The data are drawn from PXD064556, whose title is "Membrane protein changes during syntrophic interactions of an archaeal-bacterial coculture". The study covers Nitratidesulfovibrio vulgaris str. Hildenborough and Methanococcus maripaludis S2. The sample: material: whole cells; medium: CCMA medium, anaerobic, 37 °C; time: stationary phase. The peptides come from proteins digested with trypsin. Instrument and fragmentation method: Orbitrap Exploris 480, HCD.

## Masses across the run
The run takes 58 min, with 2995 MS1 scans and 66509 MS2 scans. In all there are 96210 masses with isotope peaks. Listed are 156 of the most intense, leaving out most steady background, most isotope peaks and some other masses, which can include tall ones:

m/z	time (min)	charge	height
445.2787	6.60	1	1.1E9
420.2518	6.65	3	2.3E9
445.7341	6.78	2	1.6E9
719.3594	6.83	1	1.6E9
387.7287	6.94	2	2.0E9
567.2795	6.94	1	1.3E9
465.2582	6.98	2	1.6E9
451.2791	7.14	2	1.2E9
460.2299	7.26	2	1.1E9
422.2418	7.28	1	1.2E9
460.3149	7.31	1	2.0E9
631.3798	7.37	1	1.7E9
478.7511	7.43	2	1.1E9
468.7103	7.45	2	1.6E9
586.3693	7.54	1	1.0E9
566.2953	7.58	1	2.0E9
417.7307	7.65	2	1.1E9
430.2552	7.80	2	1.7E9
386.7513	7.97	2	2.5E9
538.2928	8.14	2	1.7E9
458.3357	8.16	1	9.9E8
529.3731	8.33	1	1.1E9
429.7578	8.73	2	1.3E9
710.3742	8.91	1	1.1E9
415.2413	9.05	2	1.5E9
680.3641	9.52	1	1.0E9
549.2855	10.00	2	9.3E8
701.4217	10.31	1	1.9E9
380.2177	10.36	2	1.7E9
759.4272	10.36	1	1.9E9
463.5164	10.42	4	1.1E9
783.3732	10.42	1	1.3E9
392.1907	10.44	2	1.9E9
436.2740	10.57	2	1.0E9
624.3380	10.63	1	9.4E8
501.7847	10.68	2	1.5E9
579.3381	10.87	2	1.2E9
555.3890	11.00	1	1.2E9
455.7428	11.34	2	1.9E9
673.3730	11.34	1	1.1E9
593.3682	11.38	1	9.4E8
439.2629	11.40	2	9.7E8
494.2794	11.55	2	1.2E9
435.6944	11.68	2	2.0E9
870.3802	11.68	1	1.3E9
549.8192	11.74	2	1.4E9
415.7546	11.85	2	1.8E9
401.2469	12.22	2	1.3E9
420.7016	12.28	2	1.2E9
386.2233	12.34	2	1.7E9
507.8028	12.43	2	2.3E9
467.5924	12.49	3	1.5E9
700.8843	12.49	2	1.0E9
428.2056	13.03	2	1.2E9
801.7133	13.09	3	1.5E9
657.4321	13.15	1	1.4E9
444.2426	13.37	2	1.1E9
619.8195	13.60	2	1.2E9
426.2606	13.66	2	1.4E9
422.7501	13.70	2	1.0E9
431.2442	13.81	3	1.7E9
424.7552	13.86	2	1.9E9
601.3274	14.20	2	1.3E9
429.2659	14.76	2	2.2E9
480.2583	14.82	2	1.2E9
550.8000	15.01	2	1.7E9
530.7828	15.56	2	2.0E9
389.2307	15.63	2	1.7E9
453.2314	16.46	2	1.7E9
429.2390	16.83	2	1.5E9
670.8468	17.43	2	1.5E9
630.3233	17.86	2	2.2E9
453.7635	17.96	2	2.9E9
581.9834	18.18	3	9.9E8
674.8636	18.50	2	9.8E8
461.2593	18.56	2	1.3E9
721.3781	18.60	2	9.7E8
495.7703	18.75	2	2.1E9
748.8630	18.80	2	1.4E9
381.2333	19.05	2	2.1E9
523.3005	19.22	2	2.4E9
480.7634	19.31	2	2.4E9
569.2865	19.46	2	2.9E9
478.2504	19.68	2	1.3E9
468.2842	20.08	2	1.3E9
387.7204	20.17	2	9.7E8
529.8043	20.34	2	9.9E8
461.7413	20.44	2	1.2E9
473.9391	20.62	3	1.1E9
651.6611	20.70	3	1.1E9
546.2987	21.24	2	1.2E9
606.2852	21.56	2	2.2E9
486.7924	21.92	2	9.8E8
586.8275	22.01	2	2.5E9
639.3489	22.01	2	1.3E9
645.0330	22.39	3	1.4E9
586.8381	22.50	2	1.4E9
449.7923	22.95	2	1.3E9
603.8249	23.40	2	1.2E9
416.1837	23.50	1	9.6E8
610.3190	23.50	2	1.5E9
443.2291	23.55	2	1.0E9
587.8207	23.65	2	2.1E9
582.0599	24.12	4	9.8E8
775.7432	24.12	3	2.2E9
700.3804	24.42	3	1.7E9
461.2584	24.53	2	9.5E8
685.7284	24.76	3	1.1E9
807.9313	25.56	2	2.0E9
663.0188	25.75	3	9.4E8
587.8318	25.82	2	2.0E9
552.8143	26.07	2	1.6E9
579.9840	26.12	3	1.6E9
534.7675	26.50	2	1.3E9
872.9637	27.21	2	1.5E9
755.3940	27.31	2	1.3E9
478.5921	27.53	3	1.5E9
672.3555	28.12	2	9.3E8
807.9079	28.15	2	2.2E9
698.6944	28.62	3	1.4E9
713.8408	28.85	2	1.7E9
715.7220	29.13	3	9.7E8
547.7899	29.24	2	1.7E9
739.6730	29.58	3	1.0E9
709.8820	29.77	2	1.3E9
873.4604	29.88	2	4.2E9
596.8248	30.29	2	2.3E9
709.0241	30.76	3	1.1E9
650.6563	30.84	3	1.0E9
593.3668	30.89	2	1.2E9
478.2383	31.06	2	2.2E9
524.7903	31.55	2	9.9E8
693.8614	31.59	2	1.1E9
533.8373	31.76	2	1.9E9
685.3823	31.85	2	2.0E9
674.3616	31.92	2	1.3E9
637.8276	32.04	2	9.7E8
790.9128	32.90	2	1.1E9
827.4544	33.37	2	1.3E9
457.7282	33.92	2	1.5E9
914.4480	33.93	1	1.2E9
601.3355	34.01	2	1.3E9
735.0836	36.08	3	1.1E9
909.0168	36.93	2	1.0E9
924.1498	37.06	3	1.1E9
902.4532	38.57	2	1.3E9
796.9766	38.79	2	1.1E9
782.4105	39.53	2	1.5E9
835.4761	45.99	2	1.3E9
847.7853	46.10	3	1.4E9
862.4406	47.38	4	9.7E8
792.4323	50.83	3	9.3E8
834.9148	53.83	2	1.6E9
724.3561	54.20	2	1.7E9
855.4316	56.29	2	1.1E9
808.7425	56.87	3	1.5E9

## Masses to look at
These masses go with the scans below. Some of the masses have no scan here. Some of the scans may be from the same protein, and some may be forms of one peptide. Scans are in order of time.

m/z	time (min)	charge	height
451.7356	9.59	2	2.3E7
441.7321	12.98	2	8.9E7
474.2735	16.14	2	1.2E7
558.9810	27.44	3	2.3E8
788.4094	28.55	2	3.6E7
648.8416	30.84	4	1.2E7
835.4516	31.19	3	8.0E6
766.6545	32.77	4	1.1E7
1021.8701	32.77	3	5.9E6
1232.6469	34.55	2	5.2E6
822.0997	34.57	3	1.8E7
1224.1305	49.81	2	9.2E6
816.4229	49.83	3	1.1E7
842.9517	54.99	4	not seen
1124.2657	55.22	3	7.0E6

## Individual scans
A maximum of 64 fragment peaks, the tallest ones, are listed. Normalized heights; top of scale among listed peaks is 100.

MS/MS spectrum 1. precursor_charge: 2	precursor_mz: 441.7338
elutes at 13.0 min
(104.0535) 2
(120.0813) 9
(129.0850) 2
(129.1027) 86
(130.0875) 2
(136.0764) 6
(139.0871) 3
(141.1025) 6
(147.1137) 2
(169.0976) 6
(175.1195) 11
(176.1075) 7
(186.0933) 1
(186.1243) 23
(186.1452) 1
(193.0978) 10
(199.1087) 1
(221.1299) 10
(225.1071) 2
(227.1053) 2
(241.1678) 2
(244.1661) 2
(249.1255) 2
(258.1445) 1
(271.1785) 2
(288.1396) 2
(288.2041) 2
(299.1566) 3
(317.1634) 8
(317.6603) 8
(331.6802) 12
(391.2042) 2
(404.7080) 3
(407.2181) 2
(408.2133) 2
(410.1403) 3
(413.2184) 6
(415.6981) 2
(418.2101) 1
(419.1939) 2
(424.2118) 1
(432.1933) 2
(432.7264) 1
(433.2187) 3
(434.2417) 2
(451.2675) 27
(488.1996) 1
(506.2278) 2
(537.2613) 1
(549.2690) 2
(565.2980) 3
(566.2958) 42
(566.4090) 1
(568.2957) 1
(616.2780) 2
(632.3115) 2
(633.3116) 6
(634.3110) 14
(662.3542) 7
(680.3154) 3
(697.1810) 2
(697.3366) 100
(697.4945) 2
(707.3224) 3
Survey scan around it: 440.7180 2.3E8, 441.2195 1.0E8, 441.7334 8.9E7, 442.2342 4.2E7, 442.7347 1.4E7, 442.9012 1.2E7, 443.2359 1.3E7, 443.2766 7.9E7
Interpretation: GKMDYLR
Assignment confidence: very strong, 99%
Other candidates: n/a
Fragment ions:
104.0535 imm. M
136.0764 imm. Y
169.0976 b2-NH3
175.1195 y1
186.1243 b2
271.1785 y2-NH3
288.2041 y2
299.1566 b3-H2O
317.1634 b3
404.7080 y6-NH3^2
410.1403 int(MDY)
413.2184 y6^2
432.1933 b4
432.7264 precursor-H2O^2
433.2187 precursor-NH3^2
434.2417 y3-NH3
451.2675 y3
549.2690 y4-NH3
566.2958 y4
680.3154 y5-NH3
697.3366 y5

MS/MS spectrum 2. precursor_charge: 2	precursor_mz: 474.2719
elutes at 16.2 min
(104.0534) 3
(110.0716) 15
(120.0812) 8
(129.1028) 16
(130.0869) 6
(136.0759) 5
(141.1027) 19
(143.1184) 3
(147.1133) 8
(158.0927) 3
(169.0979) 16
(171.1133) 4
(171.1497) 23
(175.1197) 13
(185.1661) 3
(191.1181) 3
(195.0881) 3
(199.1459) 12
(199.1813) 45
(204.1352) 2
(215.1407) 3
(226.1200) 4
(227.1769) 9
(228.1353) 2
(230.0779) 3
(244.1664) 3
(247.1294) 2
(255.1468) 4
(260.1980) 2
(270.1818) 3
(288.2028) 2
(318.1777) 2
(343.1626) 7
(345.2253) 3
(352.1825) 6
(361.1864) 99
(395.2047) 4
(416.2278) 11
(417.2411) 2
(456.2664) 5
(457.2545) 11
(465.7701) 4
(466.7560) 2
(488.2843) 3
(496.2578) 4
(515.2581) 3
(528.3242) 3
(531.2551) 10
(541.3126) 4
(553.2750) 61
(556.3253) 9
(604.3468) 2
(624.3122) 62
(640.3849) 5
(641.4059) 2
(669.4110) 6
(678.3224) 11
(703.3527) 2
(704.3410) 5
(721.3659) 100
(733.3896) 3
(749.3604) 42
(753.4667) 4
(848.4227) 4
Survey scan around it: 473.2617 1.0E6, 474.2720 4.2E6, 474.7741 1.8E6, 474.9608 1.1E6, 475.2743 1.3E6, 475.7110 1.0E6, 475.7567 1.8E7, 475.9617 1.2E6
Interpretation: LIPAGTGYR
Assignment confidence: very strong, 99%
Other candidates: n/a
Fragment ions:
136.0759 imm. Y
141.1027 int(PA-CO)
158.0927 y1-NH3
169.0979 int(PA)
175.1197 y1
199.1813 a2
226.1200 int(PAG)
227.1769 b2
352.1825 y7-H2O^2
361.1864 y7^2
395.2047 y3
496.2578 y4
553.2750 y5
624.3122 y6
703.3527 y7-H2O
704.3410 y7-NH3
721.3659 y7

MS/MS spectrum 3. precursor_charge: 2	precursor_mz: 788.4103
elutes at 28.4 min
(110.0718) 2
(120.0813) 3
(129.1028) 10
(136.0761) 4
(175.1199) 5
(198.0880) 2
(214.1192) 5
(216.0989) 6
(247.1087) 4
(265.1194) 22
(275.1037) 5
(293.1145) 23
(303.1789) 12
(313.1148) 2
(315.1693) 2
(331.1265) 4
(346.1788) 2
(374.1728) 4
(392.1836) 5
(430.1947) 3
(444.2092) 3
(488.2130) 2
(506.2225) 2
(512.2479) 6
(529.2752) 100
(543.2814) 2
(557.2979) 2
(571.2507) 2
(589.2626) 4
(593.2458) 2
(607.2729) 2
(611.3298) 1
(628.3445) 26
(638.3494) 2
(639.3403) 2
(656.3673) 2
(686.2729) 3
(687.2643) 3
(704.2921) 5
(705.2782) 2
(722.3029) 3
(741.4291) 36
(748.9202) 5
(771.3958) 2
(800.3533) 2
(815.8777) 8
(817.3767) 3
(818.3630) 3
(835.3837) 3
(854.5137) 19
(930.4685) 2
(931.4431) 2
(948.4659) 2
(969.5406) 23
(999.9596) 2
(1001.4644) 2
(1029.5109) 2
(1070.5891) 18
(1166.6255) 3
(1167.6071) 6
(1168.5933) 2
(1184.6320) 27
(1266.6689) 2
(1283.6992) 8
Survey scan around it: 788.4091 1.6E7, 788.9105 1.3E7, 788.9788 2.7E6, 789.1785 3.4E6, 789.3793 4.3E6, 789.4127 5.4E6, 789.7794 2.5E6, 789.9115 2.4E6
Interpretation: EYVNTDILVPEQR
Assignment confidence: very strong, 99%
Other candidates: n/a
Fragment ions:
136.0761 imm. Y
175.1199 y1
198.0880 int(NT-H2O)
214.1192 int(VN)
216.0989 int(NT)
265.1194 a2
275.1037 b2-H2O
293.1145 b2
303.1789 y2
313.1148 int(NTD-H2O)
315.1693 int(VNT)
331.1265 int(NTD)
374.1728 b3-H2O
392.1836 b3
430.1947 int(VNTD)
444.2092 int(NTDI)
488.2130 b4-H2O
506.2225 b4
512.2479 y4-NH3
529.2752 y4
589.2626 b5-H2O
607.2729 b5
628.3445 y5
704.2921 b6-H2O
705.2782 b6-NH3
722.3029 b6
741.4291 y6
817.3767 b7-H2O
818.3630 b7-NH3
835.3837 b7
854.5137 y7
930.4685 b8-H2O
931.4431 b8-NH3
948.4659 b8
969.5406 y8
1070.5891 y9
1166.6255 y10-H2O
1167.6071 y10-NH3
1184.6320 y10
1266.6689 y11-NH3
1283.6992 y11

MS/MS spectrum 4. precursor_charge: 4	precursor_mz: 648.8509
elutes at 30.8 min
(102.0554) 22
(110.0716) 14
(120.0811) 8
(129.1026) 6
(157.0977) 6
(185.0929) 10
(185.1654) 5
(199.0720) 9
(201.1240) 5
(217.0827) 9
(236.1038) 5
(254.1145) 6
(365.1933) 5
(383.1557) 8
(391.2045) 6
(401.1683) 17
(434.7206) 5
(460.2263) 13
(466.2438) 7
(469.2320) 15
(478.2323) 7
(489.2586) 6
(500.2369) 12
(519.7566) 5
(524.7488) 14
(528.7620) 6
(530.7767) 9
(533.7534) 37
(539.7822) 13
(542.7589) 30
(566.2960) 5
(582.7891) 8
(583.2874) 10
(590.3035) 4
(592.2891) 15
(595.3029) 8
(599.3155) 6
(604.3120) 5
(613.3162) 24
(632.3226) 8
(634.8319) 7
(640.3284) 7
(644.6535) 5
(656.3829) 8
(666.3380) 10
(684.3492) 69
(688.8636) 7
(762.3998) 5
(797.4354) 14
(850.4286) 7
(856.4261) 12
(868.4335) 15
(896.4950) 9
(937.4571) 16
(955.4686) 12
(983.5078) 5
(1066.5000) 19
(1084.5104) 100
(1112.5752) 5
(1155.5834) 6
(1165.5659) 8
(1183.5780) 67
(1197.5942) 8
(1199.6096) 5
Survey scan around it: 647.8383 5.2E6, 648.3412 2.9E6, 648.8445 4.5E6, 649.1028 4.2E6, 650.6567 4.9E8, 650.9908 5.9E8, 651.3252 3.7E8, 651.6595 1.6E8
Interpretation: KVTVLDPGGTTFLVGEQVDKGEFR
Assignment confidence: weak, 60%
Other candidates: n/a
Fragment ions:
102.0554 imm. E
120.0811 imm. F
582.7891 y10^2
583.2874 y10^2 iso1
632.3226 y11^2
688.8636 y12^2
762.3998 y13^2

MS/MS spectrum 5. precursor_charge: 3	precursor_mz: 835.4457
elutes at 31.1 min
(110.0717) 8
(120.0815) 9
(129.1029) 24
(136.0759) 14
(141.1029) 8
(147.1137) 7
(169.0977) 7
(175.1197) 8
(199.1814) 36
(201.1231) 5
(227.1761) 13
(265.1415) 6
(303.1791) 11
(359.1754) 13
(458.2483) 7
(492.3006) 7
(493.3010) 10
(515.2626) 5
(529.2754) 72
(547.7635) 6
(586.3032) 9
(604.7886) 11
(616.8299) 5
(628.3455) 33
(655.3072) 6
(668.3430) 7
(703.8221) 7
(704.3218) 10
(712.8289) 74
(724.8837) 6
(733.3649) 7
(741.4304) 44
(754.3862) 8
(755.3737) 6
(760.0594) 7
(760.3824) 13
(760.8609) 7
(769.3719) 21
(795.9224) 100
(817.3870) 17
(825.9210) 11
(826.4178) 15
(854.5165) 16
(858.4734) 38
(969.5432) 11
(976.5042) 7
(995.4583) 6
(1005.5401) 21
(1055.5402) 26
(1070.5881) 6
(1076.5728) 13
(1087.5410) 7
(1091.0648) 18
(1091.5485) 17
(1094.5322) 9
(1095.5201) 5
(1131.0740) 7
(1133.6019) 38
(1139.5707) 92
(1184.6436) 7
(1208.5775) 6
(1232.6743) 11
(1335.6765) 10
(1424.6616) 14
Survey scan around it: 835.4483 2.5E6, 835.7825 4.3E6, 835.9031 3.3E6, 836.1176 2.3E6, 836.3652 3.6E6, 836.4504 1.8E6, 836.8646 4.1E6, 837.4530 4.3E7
Relative to scan 3, this peptide measures about 928.51 Da heavier. The peaks in common include scan 3's y2, y4, y5, y6, y7, y8, y9 and y10.
Interpretation: LIPAGTGYREYVNTDILVPEQR
Assignment confidence: very strong, 99%
Other candidates: n/a
Fragment ions:
136.0759 imm. Y
141.1029 int(PA-CO)
169.0977 int(PA)
175.1197 y1
199.1814 a2
227.1761 b2
265.1415 y4^2
303.1791 y2
529.2754 y4
628.3455 y5
741.4304 y6
760.0594 y20^3
825.9210 b15^2
826.4178 b15^2 iso1
854.5165 y7
969.5432 y8
976.5042 y16^2
1055.5402 y18^2
1070.5881 y9
1091.0648 y19^2
1131.0740 y20-NH3^2
1184.6436 y10

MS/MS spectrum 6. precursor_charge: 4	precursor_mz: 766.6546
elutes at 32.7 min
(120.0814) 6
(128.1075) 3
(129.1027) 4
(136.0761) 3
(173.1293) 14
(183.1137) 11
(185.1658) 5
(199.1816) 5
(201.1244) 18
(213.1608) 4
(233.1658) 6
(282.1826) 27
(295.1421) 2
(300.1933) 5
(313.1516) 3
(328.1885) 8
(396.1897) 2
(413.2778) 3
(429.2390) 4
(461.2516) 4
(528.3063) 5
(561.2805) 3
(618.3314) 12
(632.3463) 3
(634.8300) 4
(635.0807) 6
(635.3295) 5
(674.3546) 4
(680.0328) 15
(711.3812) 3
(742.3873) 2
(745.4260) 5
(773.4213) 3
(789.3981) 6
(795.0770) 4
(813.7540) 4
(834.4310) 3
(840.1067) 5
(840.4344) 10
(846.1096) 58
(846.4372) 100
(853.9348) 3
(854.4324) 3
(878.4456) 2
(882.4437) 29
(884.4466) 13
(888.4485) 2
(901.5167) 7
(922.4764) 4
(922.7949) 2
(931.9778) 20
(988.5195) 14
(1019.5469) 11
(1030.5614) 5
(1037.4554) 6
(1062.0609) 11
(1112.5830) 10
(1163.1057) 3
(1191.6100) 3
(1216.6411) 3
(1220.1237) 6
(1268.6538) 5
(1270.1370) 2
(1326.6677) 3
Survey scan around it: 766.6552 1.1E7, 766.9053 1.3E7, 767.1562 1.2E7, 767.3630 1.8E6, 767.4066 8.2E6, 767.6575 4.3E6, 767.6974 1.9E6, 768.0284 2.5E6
Interpretation: VTVLDPGGTTFLVGEQVDKGEFRVENTR
Assignment confidence: very strong, 99%
Other candidates: n/a
Fragment ions:
120.0814 imm. F
173.1293 a2
183.1137 b2-H2O
185.1658 int(VL-CO)
201.1244 b2
213.1608 int(VL)
282.1826 b3-H2O
300.1933 b3
313.1516 int(PGGT)
328.1885 int(VLD)
413.2778 b4
429.2390 int(TVLD)
461.2516 y7^2
528.3063 b5
618.3314 y5
813.7540 y22^3
846.1096 y23^3
846.4372 y23^3 iso1
853.9348 y14^2
854.4324 y14^2 iso1
882.4437 y15^2
884.4466 y24^3
931.9778 y16^2
988.5195 y17^2
1062.0609 y18^2
1112.5830 y19^2
1163.1057 y20^2
1191.6100 y21^2
1220.1237 y22^2
1268.6538 y23^2

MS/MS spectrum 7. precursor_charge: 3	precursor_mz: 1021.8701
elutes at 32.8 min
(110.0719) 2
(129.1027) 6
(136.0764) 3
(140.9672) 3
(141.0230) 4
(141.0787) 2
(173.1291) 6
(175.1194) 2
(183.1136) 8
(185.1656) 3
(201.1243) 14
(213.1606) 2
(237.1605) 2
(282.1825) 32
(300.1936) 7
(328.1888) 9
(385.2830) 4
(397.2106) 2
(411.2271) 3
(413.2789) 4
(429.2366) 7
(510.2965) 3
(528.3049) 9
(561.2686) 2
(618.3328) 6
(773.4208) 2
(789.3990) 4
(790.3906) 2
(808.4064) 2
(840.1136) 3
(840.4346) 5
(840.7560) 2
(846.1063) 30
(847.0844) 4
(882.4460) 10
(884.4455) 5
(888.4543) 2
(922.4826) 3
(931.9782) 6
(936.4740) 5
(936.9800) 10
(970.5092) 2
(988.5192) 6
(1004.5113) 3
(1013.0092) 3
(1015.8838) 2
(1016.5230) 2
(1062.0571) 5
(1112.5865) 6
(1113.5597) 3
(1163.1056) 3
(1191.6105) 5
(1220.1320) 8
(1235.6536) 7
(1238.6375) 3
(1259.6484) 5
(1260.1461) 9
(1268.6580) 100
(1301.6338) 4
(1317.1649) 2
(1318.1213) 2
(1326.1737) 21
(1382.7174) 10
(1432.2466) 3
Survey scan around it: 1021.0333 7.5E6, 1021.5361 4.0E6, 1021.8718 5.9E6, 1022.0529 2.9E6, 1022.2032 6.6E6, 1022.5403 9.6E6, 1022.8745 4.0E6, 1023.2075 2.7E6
The same neutral mass as scan 6, in a different charge state and at about the same time. Shared peaks include that scan's y16^2, y17^2, y18^2, y19^2, y20^2, y21^2, y22^2 and y23^2.
Interpretation: VTVLDPGGTTFLVGEQVDKGEFRVENTR
Assignment confidence: very strong, 99%
Other candidates: n/a
Fragment ions:
173.1291 a2
175.1194 y1
183.1136 b2-H2O
185.1656 int(VL-CO)
201.1243 b2
213.1606 int(VL)
282.1825 b3-H2O
300.1936 b3
328.1888 int(VLD)
385.2830 a4
413.2789 b4
429.2366 int(TVLD)
510.2965 b5-H2O
528.3049 b5
561.2686 int(PGGTTF)
618.3328 y5
789.3990 y13^2
840.4346 b9
882.4460 y15^2
931.9782 y16^2
970.5092 b19-NH3^2
988.5192 y17^2
1015.8838 precursor-H2O^3
1062.0571 y18^2
1112.5865 y19^2
1163.1056 y20^2
1191.6105 y21^2
1220.1320 y22^2
1235.6536 y10
1259.6484 y23-H2O^2
1260.1461 y23-NH3^2
1268.6580 y23^2
1317.1649 y24-H2O^2
1326.1737 y24^2
1382.7174 y25^2
1432.2466 y26^2

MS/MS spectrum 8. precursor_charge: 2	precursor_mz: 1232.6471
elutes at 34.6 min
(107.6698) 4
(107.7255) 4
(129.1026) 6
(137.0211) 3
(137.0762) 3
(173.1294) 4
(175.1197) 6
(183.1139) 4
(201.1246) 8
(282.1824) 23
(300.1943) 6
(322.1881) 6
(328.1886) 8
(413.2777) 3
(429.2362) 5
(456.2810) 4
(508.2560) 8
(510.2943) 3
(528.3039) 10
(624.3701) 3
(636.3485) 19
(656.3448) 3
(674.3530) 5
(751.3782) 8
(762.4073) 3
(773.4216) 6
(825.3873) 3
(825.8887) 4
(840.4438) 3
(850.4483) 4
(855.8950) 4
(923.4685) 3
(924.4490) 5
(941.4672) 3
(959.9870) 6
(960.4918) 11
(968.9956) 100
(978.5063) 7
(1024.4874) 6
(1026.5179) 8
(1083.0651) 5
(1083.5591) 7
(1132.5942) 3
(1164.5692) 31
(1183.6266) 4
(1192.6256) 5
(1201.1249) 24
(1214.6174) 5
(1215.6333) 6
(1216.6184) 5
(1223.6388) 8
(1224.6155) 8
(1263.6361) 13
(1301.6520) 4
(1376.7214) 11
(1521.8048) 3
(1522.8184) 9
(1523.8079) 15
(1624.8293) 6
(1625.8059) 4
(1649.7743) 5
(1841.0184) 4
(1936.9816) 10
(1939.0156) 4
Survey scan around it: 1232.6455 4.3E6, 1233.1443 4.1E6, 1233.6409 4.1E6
Relative to scan 7, the neutral mass is about 599.31 Da lighter. The peaks in common include that scan's b2, b3, b4, b5, b9 and y1. Shifted by that mass, divided by the ion's charge: that scan's y10 to 636.3485 (y5 here), y18^2 to 762.4073 (y13^2 here), y23^2 to 968.9956 (y18^2 here), y24^2 to 1026.5179 (y19^2 here), y25^2 to 1083.0651 (y20^2 here).
Interpretation: VTVLDPGGTTFLVGEQVDKGEFR
Assignment confidence: very strong, 99%
Other candidates: n/a
Fragment ions:
173.1294 a2
175.1197 y1
183.1139 b2-H2O
201.1246 b2
282.1824 b3-H2O
300.1943 b3
322.1881 y2
328.1886 int(VLD)
413.2777 b4
429.2362 int(TVLD)
508.2560 y4
510.2943 b5-H2O
528.3039 b5
636.3485 y5
751.3782 y6
762.4073 y13^2
840.4438 b9
850.4483 y7
959.9870 y18-H2O^2
960.4918 y8-H2O
968.9956 y18^2
978.5063 y8
1026.5179 y19^2
1083.0651 y20^2
1083.5591 y20^2 iso1
1132.5942 y21^2
1164.5692 y10
1183.6266 b12-H2O
1223.6388 precursor-H2O^2
1263.6361 y11
1376.7214 y12
1523.8079 y13
1624.8293 y14
1936.9816 y18
1939.0156 b19-H2O

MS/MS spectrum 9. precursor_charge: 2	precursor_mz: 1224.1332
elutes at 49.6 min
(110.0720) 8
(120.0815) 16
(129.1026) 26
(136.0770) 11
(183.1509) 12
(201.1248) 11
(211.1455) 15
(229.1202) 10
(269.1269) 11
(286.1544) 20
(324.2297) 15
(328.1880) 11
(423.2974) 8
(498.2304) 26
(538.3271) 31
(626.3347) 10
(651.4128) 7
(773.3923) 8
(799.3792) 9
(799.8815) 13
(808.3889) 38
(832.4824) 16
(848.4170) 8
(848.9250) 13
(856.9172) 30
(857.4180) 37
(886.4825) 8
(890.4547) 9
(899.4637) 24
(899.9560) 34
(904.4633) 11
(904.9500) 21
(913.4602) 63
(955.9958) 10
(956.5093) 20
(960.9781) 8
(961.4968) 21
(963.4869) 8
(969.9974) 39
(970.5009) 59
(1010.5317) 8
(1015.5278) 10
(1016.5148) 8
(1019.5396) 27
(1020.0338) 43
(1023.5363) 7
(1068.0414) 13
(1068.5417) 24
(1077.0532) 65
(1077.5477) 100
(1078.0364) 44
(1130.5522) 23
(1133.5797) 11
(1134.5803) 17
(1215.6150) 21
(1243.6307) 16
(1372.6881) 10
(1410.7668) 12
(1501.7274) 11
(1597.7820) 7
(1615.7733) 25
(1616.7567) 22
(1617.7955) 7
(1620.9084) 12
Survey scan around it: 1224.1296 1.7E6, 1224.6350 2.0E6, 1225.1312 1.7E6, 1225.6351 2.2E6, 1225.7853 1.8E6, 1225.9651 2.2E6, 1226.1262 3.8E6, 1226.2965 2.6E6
Interpretation: ERPDKFLEDLEENPLLVDIY
Assignment confidence: very strong, 99%
Other candidates: n/a
Fragment ions:
120.0815 imm. F
136.0770 imm. Y
183.1509 int(PL-CO)
201.1248 int(DL-CO)
211.1455 int(PL)
229.1202 int(DL)
269.1269 b2-NH3
286.1544 b2
324.2297 int(PLL)
328.1880 int(LVD)
423.2974 int(PLLV)
498.2304 b4
538.3271 int(PLLVD)
626.3347 b5
651.4128 int(PLLVDI)
773.3923 b6
799.3792 b13-H2O^2
799.8815 b13-NH3^2
808.3889 b13^2
832.4824 y7
848.4170 b14-NH3^2
848.9250 b14-NH3^2 iso1
856.9172 b14^2
857.4180 b14^2 iso1
886.4825 b7
904.4633 b15-H2O^2
904.9500 b15-NH3^2
913.4602 b15^2
960.9781 b16-H2O^2
961.4968 b16-NH3^2
969.9974 b16^2
970.5009 b16^2 iso1
1010.5317 b17-H2O^2
1015.5278 b8
1019.5396 b17^2
1020.0338 b17^2 iso1
1068.0414 b18-H2O^2
1068.5417 b18-NH3^2
1077.0532 b18^2
1077.5477 b18^2 iso1
1130.5522 b9
1133.5797 b19^2
1215.6150 precursor-NH3^2
1243.6307 b10
1372.6881 b11
1501.7274 b12
1597.7820 b13-H2O
1615.7733 b13

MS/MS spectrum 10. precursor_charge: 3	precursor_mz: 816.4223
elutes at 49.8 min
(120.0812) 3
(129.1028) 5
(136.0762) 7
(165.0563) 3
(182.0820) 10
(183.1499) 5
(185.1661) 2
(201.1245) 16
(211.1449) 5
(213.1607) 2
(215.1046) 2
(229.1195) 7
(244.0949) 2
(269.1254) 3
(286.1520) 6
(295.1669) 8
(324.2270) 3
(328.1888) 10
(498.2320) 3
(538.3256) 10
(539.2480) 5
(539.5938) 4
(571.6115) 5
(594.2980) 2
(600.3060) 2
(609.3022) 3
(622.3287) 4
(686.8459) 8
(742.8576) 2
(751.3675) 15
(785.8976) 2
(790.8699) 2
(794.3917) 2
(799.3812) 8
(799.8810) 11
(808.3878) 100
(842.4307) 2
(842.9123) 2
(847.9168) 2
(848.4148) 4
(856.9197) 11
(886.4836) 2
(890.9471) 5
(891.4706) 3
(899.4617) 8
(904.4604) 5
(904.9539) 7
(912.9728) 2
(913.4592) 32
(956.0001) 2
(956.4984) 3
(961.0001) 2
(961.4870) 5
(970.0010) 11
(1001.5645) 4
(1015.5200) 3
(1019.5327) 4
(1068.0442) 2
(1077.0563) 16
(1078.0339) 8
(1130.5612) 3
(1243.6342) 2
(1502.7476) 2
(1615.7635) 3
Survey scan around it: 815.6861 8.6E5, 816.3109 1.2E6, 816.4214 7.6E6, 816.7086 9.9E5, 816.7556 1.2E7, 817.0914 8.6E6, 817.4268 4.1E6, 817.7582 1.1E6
The same neutral mass as scan 9, at another charge and at about the same time. Shared peaks include scan 9's b10, b13, b13^2, b14^2, b15^2, b16^2, b17^2 and b18^2.
Interpretation: ERPDKFLEDLEENPLLVDIY
Assignment confidence: very strong, 99%
Other candidates: n/a
Fragment ions:
120.0812 imm. F
136.0762 imm. Y
182.0820 y1
183.1499 int(PL-CO)
185.1661 int(LV-CO)
201.1245 int(DL-CO)
211.1449 int(PL)
213.1607 int(LV)
215.1046 int(VD)
229.1195 int(DL)
244.0949 int(EN)
269.1254 b2-NH3
286.1520 b2
295.1669 y2
328.1888 int(LVD)
498.2320 b4
538.3256 int(PLLVD)
609.3022 b5-NH3
622.3287 b10^2
686.8459 b11^2
742.8576 b12-NH3^2
751.3675 b12^2
799.3812 b13-H2O^2
799.8810 b13-NH3^2
808.3878 b13^2
847.9168 b14-H2O^2
856.9197 b14^2
886.4836 b7
904.4604 b15-H2O^2
904.9539 b15-NH3^2
913.4592 b15^2
961.0001 b16-H2O^2
961.4870 b16-NH3^2
970.0010 b16^2
1015.5200 b8
1019.5327 b17^2
1068.0442 b18-H2O^2
1077.0563 b18^2
1130.5612 b9
1243.6342 b10
1615.7635 b13

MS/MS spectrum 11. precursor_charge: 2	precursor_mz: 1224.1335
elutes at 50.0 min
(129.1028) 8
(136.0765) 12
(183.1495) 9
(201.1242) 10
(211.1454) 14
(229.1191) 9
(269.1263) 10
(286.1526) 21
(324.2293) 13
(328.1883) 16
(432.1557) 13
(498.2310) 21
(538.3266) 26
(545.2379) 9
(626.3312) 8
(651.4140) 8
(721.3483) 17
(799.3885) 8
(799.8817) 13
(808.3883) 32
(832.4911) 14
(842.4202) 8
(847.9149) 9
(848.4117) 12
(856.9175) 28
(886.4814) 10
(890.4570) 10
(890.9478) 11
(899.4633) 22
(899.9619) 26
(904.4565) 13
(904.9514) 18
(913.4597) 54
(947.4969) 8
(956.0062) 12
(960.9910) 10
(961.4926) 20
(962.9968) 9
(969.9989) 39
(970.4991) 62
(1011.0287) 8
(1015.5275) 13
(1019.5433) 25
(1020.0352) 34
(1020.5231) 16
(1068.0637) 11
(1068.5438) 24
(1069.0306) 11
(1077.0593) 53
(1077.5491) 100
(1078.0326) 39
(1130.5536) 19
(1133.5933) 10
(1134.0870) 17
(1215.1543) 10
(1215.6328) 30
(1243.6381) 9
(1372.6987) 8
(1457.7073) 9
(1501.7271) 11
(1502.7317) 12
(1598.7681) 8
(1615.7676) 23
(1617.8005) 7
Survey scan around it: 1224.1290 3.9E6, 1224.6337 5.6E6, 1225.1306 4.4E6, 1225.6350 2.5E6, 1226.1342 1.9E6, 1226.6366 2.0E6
Same precursor as scan 9 and at about the same time. The peaks in common include that scan's b13^2, b14^2, b15^2, b16^2, b17^2, b18^2, b19^2 and y7.
Interpretation: ERPDKFLEDLEENPLLVDIY
Assignment confidence: very strong, 99%
Other candidates: n/a
Fragment ions:
136.0765 imm. Y
183.1495 int(PL-CO)
201.1242 int(DL-CO)
211.1454 int(PL)
229.1191 int(DL)
269.1263 b2-NH3
286.1526 b2
324.2293 int(PLL)
328.1883 int(LVD)
498.2310 b4
538.3266 int(PLLVD)
626.3312 b5
651.4140 int(PLLVDI)
799.3885 b13-H2O^2
799.8817 b13-NH3^2
808.3883 b13^2
832.4911 y7
847.9149 b14-H2O^2
848.4117 b14-NH3^2
856.9175 b14^2
886.4814 b7
904.4565 b15-H2O^2
904.9514 b15-NH3^2
913.4597 b15^2
960.9910 b16-H2O^2
961.4926 b16-NH3^2
969.9989 b16^2
970.4991 b16^2 iso1
1011.0287 b17-NH3^2
1015.5275 b8
1019.5433 b17^2
1068.5438 b18-NH3^2
1077.0593 b18^2
1130.5536 b9
1133.5933 b19^2
1134.0870 b19^2 iso1
1243.6381 b10
1372.6987 b11
1501.7271 b12
1502.7317 b12 iso1
1615.7676 b13

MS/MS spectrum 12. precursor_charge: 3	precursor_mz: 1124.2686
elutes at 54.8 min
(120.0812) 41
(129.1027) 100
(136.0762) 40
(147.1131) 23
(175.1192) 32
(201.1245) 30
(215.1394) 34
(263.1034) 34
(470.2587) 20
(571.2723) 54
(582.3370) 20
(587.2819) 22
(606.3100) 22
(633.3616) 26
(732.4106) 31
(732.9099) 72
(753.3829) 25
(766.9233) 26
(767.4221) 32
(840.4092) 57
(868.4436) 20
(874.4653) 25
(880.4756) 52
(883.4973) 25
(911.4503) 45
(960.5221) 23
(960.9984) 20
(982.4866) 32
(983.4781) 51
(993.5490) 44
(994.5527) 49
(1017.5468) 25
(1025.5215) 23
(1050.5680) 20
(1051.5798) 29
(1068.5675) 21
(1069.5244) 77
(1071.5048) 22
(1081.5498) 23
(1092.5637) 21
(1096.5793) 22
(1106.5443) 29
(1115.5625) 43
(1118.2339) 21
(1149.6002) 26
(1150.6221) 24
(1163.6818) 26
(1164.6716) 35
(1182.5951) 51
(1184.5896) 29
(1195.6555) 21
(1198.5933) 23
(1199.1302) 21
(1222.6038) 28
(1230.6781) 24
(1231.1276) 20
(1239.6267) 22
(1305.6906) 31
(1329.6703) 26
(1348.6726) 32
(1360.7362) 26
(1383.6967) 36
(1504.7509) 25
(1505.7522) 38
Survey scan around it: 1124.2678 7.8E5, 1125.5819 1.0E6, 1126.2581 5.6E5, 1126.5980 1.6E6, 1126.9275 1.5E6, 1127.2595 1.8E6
Interpretation: TPATAEPLVLGITQASLTTSSFISAASFQETTK isolated at M+2
Assignment confidence: strong, 90%
Other candidates: n/a
Fragment ions:
120.0812 imm. F
129.1027 y1-H2O
147.1131 y1
571.2723 b6
606.3100 y5
753.3829 y6
840.4092 y7
880.4756 b9
911.4503 y8
982.4866 y9
993.5490 b10
994.5527 b10 iso1
1050.5680 b11
1051.5798 b11 iso1
1069.5244 y10
1163.6818 b12
1182.5951 y11
1329.6703 y12

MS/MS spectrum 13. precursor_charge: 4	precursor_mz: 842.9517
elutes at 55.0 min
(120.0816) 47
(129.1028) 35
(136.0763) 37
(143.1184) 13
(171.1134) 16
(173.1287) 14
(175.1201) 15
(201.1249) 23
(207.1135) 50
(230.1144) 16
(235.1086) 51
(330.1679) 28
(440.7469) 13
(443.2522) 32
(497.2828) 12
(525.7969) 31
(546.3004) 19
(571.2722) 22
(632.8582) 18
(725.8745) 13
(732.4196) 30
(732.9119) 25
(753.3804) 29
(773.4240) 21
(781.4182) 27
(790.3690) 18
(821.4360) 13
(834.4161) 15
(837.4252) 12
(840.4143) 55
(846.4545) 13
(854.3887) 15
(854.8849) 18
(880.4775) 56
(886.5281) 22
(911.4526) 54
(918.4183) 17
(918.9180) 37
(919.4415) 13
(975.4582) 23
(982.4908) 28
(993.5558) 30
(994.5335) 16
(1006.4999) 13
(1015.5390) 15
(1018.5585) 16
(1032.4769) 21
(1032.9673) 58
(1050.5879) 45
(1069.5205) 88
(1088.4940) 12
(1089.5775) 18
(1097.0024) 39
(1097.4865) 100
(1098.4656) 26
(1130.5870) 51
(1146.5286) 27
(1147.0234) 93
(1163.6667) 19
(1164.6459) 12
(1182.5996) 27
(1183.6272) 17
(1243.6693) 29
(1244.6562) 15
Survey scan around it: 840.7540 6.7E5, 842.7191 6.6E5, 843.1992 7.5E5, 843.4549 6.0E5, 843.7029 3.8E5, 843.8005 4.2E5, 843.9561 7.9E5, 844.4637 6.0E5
Interpretation: TPATAEPLVLGITQASLTTSSFISAASFQETTK
Assignment confidence: strong, 90%
Other candidates: n/a
Fragment ions:
120.0816 imm. F
129.1028 y1-H2O
171.1134 a2
230.1144 int(SAA)
571.2722 b6
753.3804 y6
781.4182 b8
840.4143 y7
880.4775 b9
911.4526 y8
982.4908 y9
993.5558 b10
1050.5879 b11
1069.5205 y10
1163.6667 b12
1182.5996 y11

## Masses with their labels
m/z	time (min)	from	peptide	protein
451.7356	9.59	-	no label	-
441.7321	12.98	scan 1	GKMDYLR	rpoC
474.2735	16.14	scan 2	LIPAGTGYR	rpoC
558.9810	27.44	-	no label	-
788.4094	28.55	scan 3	EYVNTDILVPEQR	rpoC
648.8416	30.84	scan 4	KVTVLDPGGTTFLVGEQVDKGEFR (uncertain)	rpoC, if the peptide is right
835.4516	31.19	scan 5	LIPAGTGYREYVNTDILVPEQR	rpoC
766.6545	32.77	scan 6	VTVLDPGGTTFLVGEQVDKGEFRVENTR	rpoC
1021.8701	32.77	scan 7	VTVLDPGGTTFLVGEQVDKGEFRVENTR	rpoC
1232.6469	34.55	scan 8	VTVLDPGGTTFLVGEQVDKGEFR	rpoC
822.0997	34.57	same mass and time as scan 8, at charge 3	VTVLDPGGTTFLVGEQVDKGEFR	rpoC
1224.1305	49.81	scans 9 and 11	ERPDKFLEDLEENPLLVDIY	rpoC
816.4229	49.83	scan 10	ERPDKFLEDLEENPLLVDIY	rpoC
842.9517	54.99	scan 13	TPATAEPLVLGITQASLTTSSFISAASFQETTK	rpoC
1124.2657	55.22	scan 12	TPATAEPLVLGITQASLTTSSFISAASFQETTK isolated at M+2	rpoC

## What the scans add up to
- Scans 1, 2, 3, 5, 6, 7, 8, 9, 10, 11, 12 and 13: 8 peptides of DNA-directed RNA polymerase subunit beta' (rpoC, Q727C6, Nitratidesulfovibrio vulgaris). These scans cover residues 1252-1279, 1286-1318, 1327-1333 and 1344-1385 of its 1385 residues. Scan 4 may belong here too.